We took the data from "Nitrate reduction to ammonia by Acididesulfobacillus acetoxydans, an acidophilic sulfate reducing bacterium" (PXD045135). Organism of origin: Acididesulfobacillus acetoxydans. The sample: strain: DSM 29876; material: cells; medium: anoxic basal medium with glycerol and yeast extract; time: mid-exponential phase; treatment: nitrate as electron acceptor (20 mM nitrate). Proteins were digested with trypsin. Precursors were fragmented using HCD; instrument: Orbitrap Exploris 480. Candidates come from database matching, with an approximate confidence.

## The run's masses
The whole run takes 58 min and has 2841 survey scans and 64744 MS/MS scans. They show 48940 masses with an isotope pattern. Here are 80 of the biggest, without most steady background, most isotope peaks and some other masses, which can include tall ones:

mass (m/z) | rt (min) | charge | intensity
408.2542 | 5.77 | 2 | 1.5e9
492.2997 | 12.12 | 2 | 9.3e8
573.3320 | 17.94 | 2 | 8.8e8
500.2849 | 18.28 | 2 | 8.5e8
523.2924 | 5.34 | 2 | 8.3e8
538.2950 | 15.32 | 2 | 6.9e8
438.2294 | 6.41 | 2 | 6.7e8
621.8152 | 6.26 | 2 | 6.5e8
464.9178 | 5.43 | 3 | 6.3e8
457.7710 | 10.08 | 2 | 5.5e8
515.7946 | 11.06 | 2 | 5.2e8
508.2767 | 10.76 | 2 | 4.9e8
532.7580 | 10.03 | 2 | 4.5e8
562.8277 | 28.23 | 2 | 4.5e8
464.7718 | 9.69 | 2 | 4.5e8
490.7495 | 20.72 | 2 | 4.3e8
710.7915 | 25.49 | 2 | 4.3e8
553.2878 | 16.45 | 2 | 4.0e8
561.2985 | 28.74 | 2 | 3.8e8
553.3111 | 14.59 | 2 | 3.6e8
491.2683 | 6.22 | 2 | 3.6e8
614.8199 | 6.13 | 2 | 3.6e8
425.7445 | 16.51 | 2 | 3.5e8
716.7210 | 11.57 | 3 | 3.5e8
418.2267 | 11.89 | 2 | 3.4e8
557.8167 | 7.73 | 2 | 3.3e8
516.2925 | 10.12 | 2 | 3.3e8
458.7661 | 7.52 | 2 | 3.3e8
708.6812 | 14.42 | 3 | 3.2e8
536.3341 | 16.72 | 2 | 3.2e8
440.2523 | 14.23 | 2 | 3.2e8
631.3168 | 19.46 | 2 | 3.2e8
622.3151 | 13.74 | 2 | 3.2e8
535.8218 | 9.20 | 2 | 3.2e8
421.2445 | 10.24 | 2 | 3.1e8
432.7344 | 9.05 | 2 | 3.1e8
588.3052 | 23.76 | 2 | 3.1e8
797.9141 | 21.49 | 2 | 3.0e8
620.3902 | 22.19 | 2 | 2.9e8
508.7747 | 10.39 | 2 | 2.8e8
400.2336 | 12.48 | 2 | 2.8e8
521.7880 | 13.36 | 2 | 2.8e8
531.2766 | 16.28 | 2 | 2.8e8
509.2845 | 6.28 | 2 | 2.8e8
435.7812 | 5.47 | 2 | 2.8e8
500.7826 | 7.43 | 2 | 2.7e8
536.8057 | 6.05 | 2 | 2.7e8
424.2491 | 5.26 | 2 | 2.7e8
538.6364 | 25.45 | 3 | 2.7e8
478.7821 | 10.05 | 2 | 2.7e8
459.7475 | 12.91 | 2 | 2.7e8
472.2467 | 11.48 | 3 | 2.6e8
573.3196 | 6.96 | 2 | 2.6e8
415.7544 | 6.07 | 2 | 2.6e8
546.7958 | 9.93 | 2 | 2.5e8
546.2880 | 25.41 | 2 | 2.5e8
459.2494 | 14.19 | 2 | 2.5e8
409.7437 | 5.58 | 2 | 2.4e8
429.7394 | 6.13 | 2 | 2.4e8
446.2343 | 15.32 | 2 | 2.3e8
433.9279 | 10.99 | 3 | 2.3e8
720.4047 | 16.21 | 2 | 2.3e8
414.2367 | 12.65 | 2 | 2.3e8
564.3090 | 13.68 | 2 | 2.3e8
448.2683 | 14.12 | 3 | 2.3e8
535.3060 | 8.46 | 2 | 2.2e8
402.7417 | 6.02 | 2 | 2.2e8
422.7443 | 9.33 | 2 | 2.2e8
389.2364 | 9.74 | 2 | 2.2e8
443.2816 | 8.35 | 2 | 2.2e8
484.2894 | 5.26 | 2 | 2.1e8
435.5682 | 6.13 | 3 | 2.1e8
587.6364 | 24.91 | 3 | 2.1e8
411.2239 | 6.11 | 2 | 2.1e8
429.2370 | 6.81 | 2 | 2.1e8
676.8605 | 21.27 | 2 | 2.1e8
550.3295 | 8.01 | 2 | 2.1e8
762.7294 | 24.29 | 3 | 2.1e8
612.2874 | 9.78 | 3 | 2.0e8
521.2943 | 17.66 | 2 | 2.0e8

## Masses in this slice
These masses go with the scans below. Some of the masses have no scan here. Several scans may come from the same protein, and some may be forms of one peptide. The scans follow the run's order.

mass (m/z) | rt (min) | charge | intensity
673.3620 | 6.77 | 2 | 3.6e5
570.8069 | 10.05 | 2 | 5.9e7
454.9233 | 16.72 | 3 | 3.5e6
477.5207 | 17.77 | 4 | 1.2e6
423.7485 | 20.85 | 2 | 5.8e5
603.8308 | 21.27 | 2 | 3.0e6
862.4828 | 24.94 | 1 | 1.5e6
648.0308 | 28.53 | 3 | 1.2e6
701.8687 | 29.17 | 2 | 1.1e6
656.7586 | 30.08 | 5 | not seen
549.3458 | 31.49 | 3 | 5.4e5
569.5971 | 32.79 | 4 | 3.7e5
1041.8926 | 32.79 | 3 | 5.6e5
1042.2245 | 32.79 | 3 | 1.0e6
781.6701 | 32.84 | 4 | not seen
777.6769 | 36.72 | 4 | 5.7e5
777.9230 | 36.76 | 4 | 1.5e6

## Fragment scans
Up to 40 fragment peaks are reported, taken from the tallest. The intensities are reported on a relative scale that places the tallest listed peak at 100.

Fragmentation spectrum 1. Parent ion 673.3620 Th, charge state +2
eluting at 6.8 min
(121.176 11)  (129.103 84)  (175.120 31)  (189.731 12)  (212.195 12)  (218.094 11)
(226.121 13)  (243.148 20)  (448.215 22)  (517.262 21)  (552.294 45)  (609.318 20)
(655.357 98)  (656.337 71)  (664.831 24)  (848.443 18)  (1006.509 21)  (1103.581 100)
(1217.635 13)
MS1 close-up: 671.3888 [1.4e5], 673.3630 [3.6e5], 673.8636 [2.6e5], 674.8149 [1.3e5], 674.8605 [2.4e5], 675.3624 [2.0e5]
Putative IDs:
* KNPASPFKEEAK (90%)
Protein: endopeptidase La (DEACI_0075, A0A8S0VVG9)
Ions assigned: 1103.58 [y10], 129.10 [y1-18], 552.29 [y10(2+)], 1006.51 [y9], 243.15 [b2], 609.32 [y11(2+)], 848.44 [y7], 226.12 [b2-17], 1217.64 [y11]

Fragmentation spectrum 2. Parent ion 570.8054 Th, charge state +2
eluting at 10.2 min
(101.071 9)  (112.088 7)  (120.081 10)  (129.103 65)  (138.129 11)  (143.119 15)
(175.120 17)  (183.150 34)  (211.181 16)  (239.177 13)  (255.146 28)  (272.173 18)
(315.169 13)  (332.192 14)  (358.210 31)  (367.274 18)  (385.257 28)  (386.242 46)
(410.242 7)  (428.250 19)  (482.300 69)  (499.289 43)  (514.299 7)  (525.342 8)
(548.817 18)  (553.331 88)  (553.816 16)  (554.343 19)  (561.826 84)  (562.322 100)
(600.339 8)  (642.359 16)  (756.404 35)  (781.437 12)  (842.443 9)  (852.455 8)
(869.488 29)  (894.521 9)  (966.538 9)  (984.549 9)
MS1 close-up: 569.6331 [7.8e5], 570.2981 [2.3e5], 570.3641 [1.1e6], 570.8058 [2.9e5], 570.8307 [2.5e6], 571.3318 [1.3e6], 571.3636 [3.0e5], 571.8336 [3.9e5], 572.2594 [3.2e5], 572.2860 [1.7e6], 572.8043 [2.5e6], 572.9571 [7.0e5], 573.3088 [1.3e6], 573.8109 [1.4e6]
Putative IDs:
* GLGAGANPEVGAK (60%)
Protein: Cell division protein FtsZ (ftsZ, A0A8S0WHS3), if the peptide is right
Ions assigned: 129.10 [y1-18], 143.12 [a2], 842.44 [y9], 600.34 [y6]
Likely also present: QTIRQELPR [z=2] - 175.12 [y1], 272.17 [y2], 385.26 [y3], 514.30 [y4], 642.36 [y5], 756.40 [b6], 869.49 [b7], 966.54 [b8]

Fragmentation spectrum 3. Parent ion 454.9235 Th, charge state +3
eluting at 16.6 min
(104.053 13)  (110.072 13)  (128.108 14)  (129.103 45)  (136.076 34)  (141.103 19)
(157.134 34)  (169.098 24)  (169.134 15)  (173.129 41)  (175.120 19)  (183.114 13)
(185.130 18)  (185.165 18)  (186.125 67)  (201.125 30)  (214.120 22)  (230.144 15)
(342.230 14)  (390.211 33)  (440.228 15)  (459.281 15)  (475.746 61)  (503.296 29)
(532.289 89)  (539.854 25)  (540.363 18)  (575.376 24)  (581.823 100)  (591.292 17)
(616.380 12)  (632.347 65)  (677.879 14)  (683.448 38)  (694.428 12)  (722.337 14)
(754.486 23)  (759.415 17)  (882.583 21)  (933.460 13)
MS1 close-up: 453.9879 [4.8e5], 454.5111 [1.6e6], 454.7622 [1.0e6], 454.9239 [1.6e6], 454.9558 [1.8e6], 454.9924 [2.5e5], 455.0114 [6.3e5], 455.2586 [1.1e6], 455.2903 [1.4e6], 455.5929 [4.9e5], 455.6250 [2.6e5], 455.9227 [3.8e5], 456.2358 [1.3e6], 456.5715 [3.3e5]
Putative IDs:
* VTVIATGFDQRR (99%)
Protein: Cell division protein FtsZ (ftsZ, A0A8S0WHS3)
Ions assigned: 581.82 [y10(2+)], 532.29 [y9(2+)], 632.35 [y11(2+)], 475.75 [y8(2+)], 173.13 [a2], 157.13 [IA-28 internal], 201.13 [b2], 175.12 [y1], 185.13 [IA internal], 459.28 [y3], 440.23 [y7(2+)], 230.14 [y3(2+)], 933.46 [y8-17], 183.11 [b2-18]

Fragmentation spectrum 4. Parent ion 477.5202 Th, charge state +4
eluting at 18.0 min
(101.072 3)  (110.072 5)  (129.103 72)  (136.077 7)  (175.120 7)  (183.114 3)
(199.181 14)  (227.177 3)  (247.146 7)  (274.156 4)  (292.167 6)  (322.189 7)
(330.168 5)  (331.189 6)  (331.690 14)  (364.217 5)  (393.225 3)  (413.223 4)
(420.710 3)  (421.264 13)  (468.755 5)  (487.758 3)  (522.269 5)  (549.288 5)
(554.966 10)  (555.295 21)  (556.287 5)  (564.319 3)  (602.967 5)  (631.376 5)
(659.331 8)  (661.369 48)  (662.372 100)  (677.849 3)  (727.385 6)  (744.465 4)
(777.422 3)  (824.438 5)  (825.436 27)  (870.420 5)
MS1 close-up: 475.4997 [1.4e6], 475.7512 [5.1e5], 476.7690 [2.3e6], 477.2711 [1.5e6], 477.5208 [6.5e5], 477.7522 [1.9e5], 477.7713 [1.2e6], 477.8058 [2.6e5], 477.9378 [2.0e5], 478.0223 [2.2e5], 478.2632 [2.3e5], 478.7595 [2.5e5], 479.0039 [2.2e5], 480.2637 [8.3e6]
Putative IDs:
* LLQVVDKHTTIHEAFR (99%)
Protein: Cell division protein FtsZ (ftsZ, A0A8S0WHS3)
Ions assigned: 199.18 [a2], 659.33 [y5], 322.19 [y2], 175.12 [y1], 727.39 [y12(2+)], 110.07 [Imm-H], 522.27 [y4], 556.29 [y9(2+)], 330.17 [y5(2+)], 227.18 [b2], 487.76 [y8(2+)], 393.23 [y3], 101.07 [Imm-Q], 677.85 [y11(2+)]

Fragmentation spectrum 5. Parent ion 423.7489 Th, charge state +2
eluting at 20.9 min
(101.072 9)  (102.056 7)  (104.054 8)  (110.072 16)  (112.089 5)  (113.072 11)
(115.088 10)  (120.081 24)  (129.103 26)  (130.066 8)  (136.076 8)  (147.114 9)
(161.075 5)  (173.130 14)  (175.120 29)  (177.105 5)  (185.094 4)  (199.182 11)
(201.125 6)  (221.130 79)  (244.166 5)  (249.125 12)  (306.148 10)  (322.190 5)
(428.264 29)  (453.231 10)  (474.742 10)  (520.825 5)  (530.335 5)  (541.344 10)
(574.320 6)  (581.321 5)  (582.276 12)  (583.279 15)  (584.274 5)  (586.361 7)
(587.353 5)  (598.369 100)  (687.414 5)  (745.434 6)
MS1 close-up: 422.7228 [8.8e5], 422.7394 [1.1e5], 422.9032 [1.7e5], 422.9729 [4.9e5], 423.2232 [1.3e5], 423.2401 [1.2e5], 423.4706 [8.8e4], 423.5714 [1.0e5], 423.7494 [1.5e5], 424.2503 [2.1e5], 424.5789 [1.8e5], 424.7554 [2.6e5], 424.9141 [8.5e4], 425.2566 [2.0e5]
Putative IDs:
* TFGLGPVR (99%)
Protein: Sporulation stage II protein D, amidase enhancer LytB N-terminal (DEACI_2348, A0A8S0WYU4)
Ions assigned: 598.37 [y6], 221.13 [a2], 428.26 [y4], 175.12 [y1], 120.08 [Imm-F], 249.13 [b2], 541.34 [y5], 306.15 [b3], 745.43 [y7], 112.09 [Imm-R-17]

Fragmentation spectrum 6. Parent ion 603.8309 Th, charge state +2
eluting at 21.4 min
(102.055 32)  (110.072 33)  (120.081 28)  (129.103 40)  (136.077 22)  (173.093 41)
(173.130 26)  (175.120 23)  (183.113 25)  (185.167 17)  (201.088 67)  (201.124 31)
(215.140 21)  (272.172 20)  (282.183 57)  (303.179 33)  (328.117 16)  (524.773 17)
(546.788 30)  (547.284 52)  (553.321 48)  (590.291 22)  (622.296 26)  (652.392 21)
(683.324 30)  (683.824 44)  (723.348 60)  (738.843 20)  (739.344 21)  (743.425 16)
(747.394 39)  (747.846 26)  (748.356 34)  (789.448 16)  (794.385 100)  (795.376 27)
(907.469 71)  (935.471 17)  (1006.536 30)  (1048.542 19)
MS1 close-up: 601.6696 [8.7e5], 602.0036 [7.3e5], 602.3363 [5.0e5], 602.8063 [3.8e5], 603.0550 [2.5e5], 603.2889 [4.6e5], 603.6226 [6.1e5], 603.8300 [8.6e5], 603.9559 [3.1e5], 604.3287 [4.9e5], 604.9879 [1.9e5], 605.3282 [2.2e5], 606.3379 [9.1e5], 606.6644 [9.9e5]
Relative to scan 3, this peptide measures about 156.10 Da lighter. Shared peaks include that scan's b2 and y1. Moved by the same mass: that scan's y3 to 303.18 (y2 here).
Putative IDs:
* VTVIATGFDQR (99%)
Protein: Cell division protein FtsZ (ftsZ, A0A8S0WHS3)
Ions assigned: 794.39 [y7], 907.47 [y8], 723.35 [y6], 282.18 [b3-18], 303.18 [y2], 201.12 [b2], 1006.54 [y9], 120.08 [Imm-F], 622.30 [y5], 173.13 [a2], 183.11 [b2-18], 175.12 [y1], 789.45 [b8]

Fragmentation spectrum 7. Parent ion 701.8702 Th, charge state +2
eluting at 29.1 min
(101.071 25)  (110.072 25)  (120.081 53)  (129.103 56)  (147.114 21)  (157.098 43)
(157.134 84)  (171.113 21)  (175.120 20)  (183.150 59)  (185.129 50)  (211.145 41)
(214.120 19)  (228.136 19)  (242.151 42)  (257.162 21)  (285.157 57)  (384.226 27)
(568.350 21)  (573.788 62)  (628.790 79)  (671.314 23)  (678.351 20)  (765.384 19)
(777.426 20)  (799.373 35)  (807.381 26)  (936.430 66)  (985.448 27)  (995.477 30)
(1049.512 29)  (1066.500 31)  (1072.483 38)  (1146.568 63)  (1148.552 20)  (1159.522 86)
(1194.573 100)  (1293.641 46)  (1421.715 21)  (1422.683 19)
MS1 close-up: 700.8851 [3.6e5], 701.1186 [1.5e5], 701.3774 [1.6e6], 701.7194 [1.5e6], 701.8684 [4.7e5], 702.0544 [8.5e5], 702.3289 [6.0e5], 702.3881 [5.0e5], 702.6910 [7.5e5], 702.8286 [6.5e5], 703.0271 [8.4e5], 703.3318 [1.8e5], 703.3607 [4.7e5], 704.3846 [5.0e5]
Putative IDs:
* GVVPIEMSNAWAK via the M+1 peak (99%)
Protein: Sporulation stage II protein D, amidase enhancer LytB N-terminal (DEACI_2348, A0A8S0WYU4)
Ions assigned: 936.43 [y8], 1146.57 [y10], 573.79 [y10(2+)], 129.10 [a2], 157.10 [b2], 1049.51 [y9], 807.38 [y7], 147.11 [y1]

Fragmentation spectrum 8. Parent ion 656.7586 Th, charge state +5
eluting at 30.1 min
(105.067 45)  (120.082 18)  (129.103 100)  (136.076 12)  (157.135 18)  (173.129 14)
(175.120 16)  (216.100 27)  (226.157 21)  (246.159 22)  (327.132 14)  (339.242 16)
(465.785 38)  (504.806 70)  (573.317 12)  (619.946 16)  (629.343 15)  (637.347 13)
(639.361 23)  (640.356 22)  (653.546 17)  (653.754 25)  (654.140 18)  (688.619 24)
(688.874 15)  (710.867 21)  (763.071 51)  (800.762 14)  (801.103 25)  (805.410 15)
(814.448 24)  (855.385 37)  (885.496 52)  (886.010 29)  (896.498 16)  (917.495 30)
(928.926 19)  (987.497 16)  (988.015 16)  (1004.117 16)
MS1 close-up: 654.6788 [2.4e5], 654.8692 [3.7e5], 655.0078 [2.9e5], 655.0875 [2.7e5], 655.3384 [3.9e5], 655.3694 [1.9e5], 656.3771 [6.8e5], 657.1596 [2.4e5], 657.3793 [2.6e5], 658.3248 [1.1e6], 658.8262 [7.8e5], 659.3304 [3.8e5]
Putative IDs:
* SQSVKPPELVIKPVQNDM(+15.99)EVDIPEFLRR (90%)
Protein: Cell division protein FtsZ (ftsZ, A0A8S0WHS3)
Ions assigned: 465.79 [y7(2+)], 917.50 [y23(3+)], 216.10 [b2], 710.87 [y11(2+)], 120.08 [Imm-F], 987.50 [y16(2+)], 175.12 [y1], 637.35 [y10(2+)]

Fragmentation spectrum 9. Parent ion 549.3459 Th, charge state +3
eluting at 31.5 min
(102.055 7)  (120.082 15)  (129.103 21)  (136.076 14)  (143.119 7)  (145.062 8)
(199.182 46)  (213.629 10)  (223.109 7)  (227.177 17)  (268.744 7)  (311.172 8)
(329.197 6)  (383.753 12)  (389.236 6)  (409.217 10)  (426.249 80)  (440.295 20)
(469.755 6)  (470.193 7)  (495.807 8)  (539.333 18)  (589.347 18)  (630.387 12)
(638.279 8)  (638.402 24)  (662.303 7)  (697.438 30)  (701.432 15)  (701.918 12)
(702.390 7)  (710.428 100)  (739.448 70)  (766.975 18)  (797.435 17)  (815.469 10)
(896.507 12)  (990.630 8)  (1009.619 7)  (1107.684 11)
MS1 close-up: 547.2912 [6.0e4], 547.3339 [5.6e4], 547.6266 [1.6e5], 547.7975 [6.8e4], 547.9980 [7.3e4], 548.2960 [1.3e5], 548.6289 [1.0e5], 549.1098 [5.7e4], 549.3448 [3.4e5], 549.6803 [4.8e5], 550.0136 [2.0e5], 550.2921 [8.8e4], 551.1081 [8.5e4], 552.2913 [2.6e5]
Putative IDs:
* LLSLRNPLTVLPGPR (99%)
Protein: Sporulation stage II protein D, amidase enhancer LytB N-terminal (DEACI_2348, A0A8S0WYU4)
Ions assigned: 710.43 [y13(2+)], 426.25 [y4], 739.45 [y7], 199.18 [a2], 697.44 [b6], 638.40 [y6], 539.33 [y5], 766.98 [y14(2+)], 227.18 [b2], 701.43 [y13-18(2+)], 701.92 [y13-17(2+)], 1107.68 [b10], 409.22 [y4-17], 213.63 [y4(2+)], 990.63 [b9-18], 495.81 [b9-18(2+)], 389.24 [b7-17(2+)], 329.20 [y3]

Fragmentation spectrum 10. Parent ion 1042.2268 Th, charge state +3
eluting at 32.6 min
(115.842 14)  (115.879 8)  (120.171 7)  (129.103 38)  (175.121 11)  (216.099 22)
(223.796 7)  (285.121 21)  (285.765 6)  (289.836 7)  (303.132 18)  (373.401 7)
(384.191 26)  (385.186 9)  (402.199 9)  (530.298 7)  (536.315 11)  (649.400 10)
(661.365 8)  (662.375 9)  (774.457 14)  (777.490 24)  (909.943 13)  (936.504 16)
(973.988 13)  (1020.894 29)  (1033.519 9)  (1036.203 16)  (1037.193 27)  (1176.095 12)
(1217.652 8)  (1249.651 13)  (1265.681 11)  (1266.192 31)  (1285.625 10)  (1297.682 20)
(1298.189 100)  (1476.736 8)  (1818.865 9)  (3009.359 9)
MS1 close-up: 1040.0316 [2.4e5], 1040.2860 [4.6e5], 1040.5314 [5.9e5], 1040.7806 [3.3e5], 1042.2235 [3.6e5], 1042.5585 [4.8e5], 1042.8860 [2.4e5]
Relative to scan 8, the neutral mass is about 155.10 Da lighter. Shared peaks include that scan's b2 and y1. Moved by the same mass, divided by the ion's charge: scan 8's y16(2+) to 909.94 (y15(2+) here).
Putative IDs:
* SQSVKPPELVIKPVQN(+0.98)DM(+15.99)EVDIPEFLR (60%)
* SQSVKPPELVIKPVQ(+0.98)NDM(+15.99)EVDIPEFLR (25%)
Too few site-determining ions to place the modification firmly.
Protein: Cell division protein FtsZ (ftsZ, A0A8S0WHS3)
Ions assigned (first sequence): 1298.19 [y22(2+)], 384.19 [b4-18], 216.10 [b2], 285.12 [b3-18], 303.13 [b3], 1036.20 [precursor-18(3+)], 774.46 [y6], 909.94 [y15(2+)], 1249.65 [y21(2+)], 973.99 [y16(2+)], 1176.10 [b21(2+)], 175.12 [y1], 536.32 [PPELV internal], 649.40 [PPELVI internal], 1818.87 [y15], 402.20 [b4], 661.37 [y5], 1217.65 [y21-64(2+)], 530.30 [b5]

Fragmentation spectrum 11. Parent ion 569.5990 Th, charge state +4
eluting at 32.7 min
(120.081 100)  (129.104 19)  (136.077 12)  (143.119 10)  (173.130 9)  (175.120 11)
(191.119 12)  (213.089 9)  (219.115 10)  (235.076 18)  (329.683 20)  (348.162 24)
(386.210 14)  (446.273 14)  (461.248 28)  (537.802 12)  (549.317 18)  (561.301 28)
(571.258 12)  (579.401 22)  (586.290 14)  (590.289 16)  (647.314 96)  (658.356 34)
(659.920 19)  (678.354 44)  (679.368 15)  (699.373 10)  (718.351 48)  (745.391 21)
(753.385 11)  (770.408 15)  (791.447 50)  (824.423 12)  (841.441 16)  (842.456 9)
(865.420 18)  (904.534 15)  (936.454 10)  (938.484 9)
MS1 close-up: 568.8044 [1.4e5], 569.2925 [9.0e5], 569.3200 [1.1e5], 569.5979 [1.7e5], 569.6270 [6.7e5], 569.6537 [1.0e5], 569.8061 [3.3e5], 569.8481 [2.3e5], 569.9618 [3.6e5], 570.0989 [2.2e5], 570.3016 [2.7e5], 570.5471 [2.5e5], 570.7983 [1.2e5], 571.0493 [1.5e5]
Putative IDs:
* RLPLVVALNKVDVLSPDTVAR (90%)
Protein: Small GTP-binding protein (DEACI_0837, A0A8S0Y209)
Ions assigned: 658.36 [y6], 561.30 [y5], 579.40 [b5], 745.39 [y7], 329.68 [y6(2+)], 659.92 [b12(2+)], 841.44 [y8-17], 446.27 [y4], 175.12 [y1]
Likely also present: TEQNLLAAFAGESQAR [z=3] - 461.25 [y4], 586.29 [b5], 590.29 [y5], 647.31 [y6], 699.37 [b6], 718.35 [y7], 770.41 [b7], 865.42 [y8], 936.45 [y9]

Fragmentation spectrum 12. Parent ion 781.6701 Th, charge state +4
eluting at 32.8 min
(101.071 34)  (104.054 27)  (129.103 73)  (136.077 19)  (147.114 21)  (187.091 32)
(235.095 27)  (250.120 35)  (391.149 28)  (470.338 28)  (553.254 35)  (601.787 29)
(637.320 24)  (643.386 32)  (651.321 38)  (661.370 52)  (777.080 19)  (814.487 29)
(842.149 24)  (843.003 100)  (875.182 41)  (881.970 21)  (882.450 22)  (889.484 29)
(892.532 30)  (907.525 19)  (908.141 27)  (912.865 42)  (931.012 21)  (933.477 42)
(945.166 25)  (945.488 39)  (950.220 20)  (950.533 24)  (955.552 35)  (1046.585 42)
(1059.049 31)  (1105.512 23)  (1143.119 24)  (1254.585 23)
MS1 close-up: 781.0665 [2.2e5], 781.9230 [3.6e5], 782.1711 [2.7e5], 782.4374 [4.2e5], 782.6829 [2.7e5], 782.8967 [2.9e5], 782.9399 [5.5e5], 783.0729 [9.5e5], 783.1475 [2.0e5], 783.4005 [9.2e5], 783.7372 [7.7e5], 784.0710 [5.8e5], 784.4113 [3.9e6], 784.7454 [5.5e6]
Putative IDs:
* SQSVKPPELVIKPVQNDM(+15.99)EVDIPEFLR (60%)
Protein: Cell division protein FtsZ (ftsZ, A0A8S0WHS3), if the peptide is right
Ions assigned: 661.37 [y5], 101.07 [Imm-Q], 889.48 [y7], 104.05 [Imm-M], 908.14 [y23(3+)]

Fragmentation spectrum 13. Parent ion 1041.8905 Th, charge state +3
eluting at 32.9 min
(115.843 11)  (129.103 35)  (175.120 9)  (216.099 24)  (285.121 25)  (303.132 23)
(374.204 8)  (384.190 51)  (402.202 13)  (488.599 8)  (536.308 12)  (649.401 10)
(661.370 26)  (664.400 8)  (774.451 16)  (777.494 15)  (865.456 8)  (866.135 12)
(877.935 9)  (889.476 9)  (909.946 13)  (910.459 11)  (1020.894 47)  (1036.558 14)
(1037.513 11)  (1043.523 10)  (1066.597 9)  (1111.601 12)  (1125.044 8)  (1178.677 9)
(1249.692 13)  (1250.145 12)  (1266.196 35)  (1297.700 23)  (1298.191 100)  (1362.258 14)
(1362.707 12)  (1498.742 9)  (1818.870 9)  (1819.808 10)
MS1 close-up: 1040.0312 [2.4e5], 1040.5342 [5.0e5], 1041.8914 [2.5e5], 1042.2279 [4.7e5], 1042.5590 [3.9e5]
Putative IDs:
* SQSVKPPELVIKPVQNDM(+15.99)EVDIPEFLR (90%)
Protein: Cell division protein FtsZ (ftsZ, A0A8S0WHS3)
Ions assigned: 384.19 [b4-18], 661.37 [y5], 285.12 [b3-18], 216.10 [b2], 1297.70 [y22(2+)], 303.13 [b3], 774.45 [y6], 402.20 [b4], 536.31 [PPELV internal], 1178.68 [b11], 889.48 [y7], 175.12 [y1], 374.20 [a4]

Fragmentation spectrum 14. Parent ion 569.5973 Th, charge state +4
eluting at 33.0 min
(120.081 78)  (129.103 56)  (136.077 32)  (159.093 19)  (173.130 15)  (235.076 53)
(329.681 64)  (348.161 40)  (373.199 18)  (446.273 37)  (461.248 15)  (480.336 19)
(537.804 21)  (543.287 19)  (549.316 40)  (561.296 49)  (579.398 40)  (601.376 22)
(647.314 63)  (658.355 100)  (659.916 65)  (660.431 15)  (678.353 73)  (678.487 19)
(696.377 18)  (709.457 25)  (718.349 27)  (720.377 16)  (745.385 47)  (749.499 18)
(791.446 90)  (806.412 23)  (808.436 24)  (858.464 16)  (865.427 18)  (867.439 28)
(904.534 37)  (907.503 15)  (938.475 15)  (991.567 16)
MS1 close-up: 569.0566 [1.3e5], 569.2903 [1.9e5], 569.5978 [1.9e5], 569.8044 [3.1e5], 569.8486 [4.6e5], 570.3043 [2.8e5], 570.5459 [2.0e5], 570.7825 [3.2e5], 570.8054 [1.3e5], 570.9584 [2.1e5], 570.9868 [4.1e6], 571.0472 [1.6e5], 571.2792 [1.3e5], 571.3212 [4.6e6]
The same precursor as scan 11 and at about the same time. Shared peaks include that scan's b5, b12(2+), y4, y5, y6, y6(2+) and y7.
Putative IDs:
* RLPLVVALNKVDVLSPDTVAR (90%)
Protein: Small GTP-binding protein (DEACI_0837, A0A8S0Y209)
Ions assigned: 658.36 [y6], 659.92 [b12(2+)], 329.68 [y6(2+)], 561.30 [y5], 745.39 [y7], 579.40 [b5], 446.27 [y4], 709.46 [b13(2+)], 480.34 [b4], 543.29 [y5-18], 373.20 [y7(2+)], 749.50 [b7], 858.46 [y8]

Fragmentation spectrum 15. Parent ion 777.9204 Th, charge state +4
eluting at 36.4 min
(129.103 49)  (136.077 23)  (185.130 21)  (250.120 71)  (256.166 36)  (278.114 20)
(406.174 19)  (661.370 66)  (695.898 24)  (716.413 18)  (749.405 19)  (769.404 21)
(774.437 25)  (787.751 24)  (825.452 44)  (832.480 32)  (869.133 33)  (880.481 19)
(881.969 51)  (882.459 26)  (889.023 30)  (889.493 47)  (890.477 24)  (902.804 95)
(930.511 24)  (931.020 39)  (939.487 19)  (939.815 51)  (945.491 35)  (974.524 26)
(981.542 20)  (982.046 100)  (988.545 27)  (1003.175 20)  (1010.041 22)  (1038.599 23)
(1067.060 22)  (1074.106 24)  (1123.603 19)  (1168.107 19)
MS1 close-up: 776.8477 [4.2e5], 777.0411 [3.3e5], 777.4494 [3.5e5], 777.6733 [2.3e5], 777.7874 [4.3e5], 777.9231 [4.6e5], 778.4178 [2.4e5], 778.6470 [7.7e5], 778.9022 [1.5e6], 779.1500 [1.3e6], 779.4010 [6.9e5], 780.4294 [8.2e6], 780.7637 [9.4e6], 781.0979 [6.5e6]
Putative IDs:
* SQSVKPPELVIKPVQN(+0.98)DMEVDIPEFLR (15%)
* SQSVKPPELVIKPVQNDMEVDIPEFLR via the M+1 peak (15%)
* SQ(+0.98)SVKPPELVIKPVQNDMEVDIPEFLR (15%)
* SQSVKPPELVIKPVQ(+0.98)NDMEVDIPEFLR (10%)
Protein: Cell division protein FtsZ (ftsZ, A0A8S0WHS3), if the peptide is right
Ions assigned (first sequence): 661.37 [y5], 889.49 [y7], 931.02 [b17(2+)], 988.55 [y8], 774.44 [y6], 1168.11 [b21(2+)]

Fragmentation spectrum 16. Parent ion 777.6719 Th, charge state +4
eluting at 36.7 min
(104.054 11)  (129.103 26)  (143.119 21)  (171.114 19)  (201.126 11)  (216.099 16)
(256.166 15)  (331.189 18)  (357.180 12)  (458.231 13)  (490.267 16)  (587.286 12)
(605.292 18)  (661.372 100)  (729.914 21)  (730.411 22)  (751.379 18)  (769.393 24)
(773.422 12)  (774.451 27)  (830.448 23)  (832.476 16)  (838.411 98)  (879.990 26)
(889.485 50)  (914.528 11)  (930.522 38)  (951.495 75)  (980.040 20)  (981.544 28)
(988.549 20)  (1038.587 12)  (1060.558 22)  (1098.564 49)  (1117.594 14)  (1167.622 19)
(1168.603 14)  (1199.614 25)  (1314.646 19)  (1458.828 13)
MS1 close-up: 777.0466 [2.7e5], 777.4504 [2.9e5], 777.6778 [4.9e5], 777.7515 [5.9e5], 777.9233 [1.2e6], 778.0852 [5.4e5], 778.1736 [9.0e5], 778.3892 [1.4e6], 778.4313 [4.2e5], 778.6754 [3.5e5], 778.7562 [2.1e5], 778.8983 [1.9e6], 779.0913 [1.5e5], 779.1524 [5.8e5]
Relative to scan 13, the neutral mass is about 15.99 Da lighter. Recurring here: scan 13's b2, y5, y6 and y7.
Putative IDs:
* SQSVKPPELVIKPVQNDMEVDIPEFLR (90%)
Protein: Cell division protein FtsZ (ftsZ, A0A8S0WHS3)
Ions assigned: 661.37 [y5], 889.49 [y7], 930.52 [b17(2+)], 774.45 [y6], 1060.56 [b19(2+)], 988.55 [y8], 1167.62 [b21(2+)], 331.19 [y5(2+)], 216.10 [b2], 1117.59 [y9], 773.42 [precursor-17(4+)], 104.05 [Imm-M]
Likely also present: GLADTFISNFTAGGGK [z=2] - 171.11 [b2], 357.18 [b4], 458.23 [b5], 490.27 [y6], 605.29 [b6], 751.38 [y8], 838.41 [y9], 951.50 [y10], 1098.56 [y11], 1199.61 [y12], 1314.65 [y13]

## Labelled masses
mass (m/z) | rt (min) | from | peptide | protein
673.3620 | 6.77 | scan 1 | KNPASPFKEEAK | endopeptidase La (A0A8S0VVG9)
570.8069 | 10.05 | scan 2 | GLGAGANPEVGAK (uncertain) | ftsZ, if the peptide is right
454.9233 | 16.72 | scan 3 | VTVIATGFDQRR | ftsZ
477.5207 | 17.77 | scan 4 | LLQVVDKHTTIHEAFR | ftsZ
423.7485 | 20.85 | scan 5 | TFGLGPVR | Sporulation stage II protein D, amidase enhancer LytB N-terminal (A0A8S0WYU4)
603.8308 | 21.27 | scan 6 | VTVIATGFDQR | ftsZ
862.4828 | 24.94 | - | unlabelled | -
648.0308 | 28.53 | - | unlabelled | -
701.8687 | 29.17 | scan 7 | GVVPIEMSNAWAK via the M+1 peak | Sporulation stage II protein D, amidase enhancer LytB N-terminal (A0A8S0WYU4)
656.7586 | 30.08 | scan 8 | SQSVKPPELVIKPVQNDM(+15.99)EVDIPEFLRR | ftsZ
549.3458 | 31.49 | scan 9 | LLSLRNPLTVLPGPR | Sporulation stage II protein D, amidase enhancer LytB N-terminal (A0A8S0WYU4)
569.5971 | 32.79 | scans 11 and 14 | RLPLVVALNKVDVLSPDTVAR | Small GTP-binding protein (A0A8S0Y209)
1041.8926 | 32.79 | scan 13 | SQSVKPPELVIKPVQNDM(+15.99)EVDIPEFLR | ftsZ
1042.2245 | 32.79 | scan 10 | SQSVKPPELVIKPVQN(+0.98)DM(+15.99)EVDIPEFLR (site uncertain) | ftsZ
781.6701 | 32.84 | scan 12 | SQSVKPPELVIKPVQNDM(+15.99)EVDIPEFLR (uncertain) | ftsZ, if the peptide is right
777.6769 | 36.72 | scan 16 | SQSVKPPELVIKPVQNDMEVDIPEFLR | ftsZ
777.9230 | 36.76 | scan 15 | SQSVKPPELVIKPVQN(+0.98)DMEVDIPEFLR (only a guess) | ftsZ, if the peptide is right

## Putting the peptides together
- Scans 3, 4, 6, 8, 10, 13 and 16: 5 peptides of Cell division protein FtsZ (ftsZ, A0A8S0WHS3). These scans cover residues 169-184 and 308-347 of its 349 residues. Scans 2, 12 and 15 may belong here too.
- Scans 5, 7 and 9: 3 peptides of Sporulation stage II protein D, amidase enhancer LytB N-terminal (DEACI_2348, A0A8S0WYU4). These scans cover residues 145-157, 280-287 and 355-369 of its 435 residues.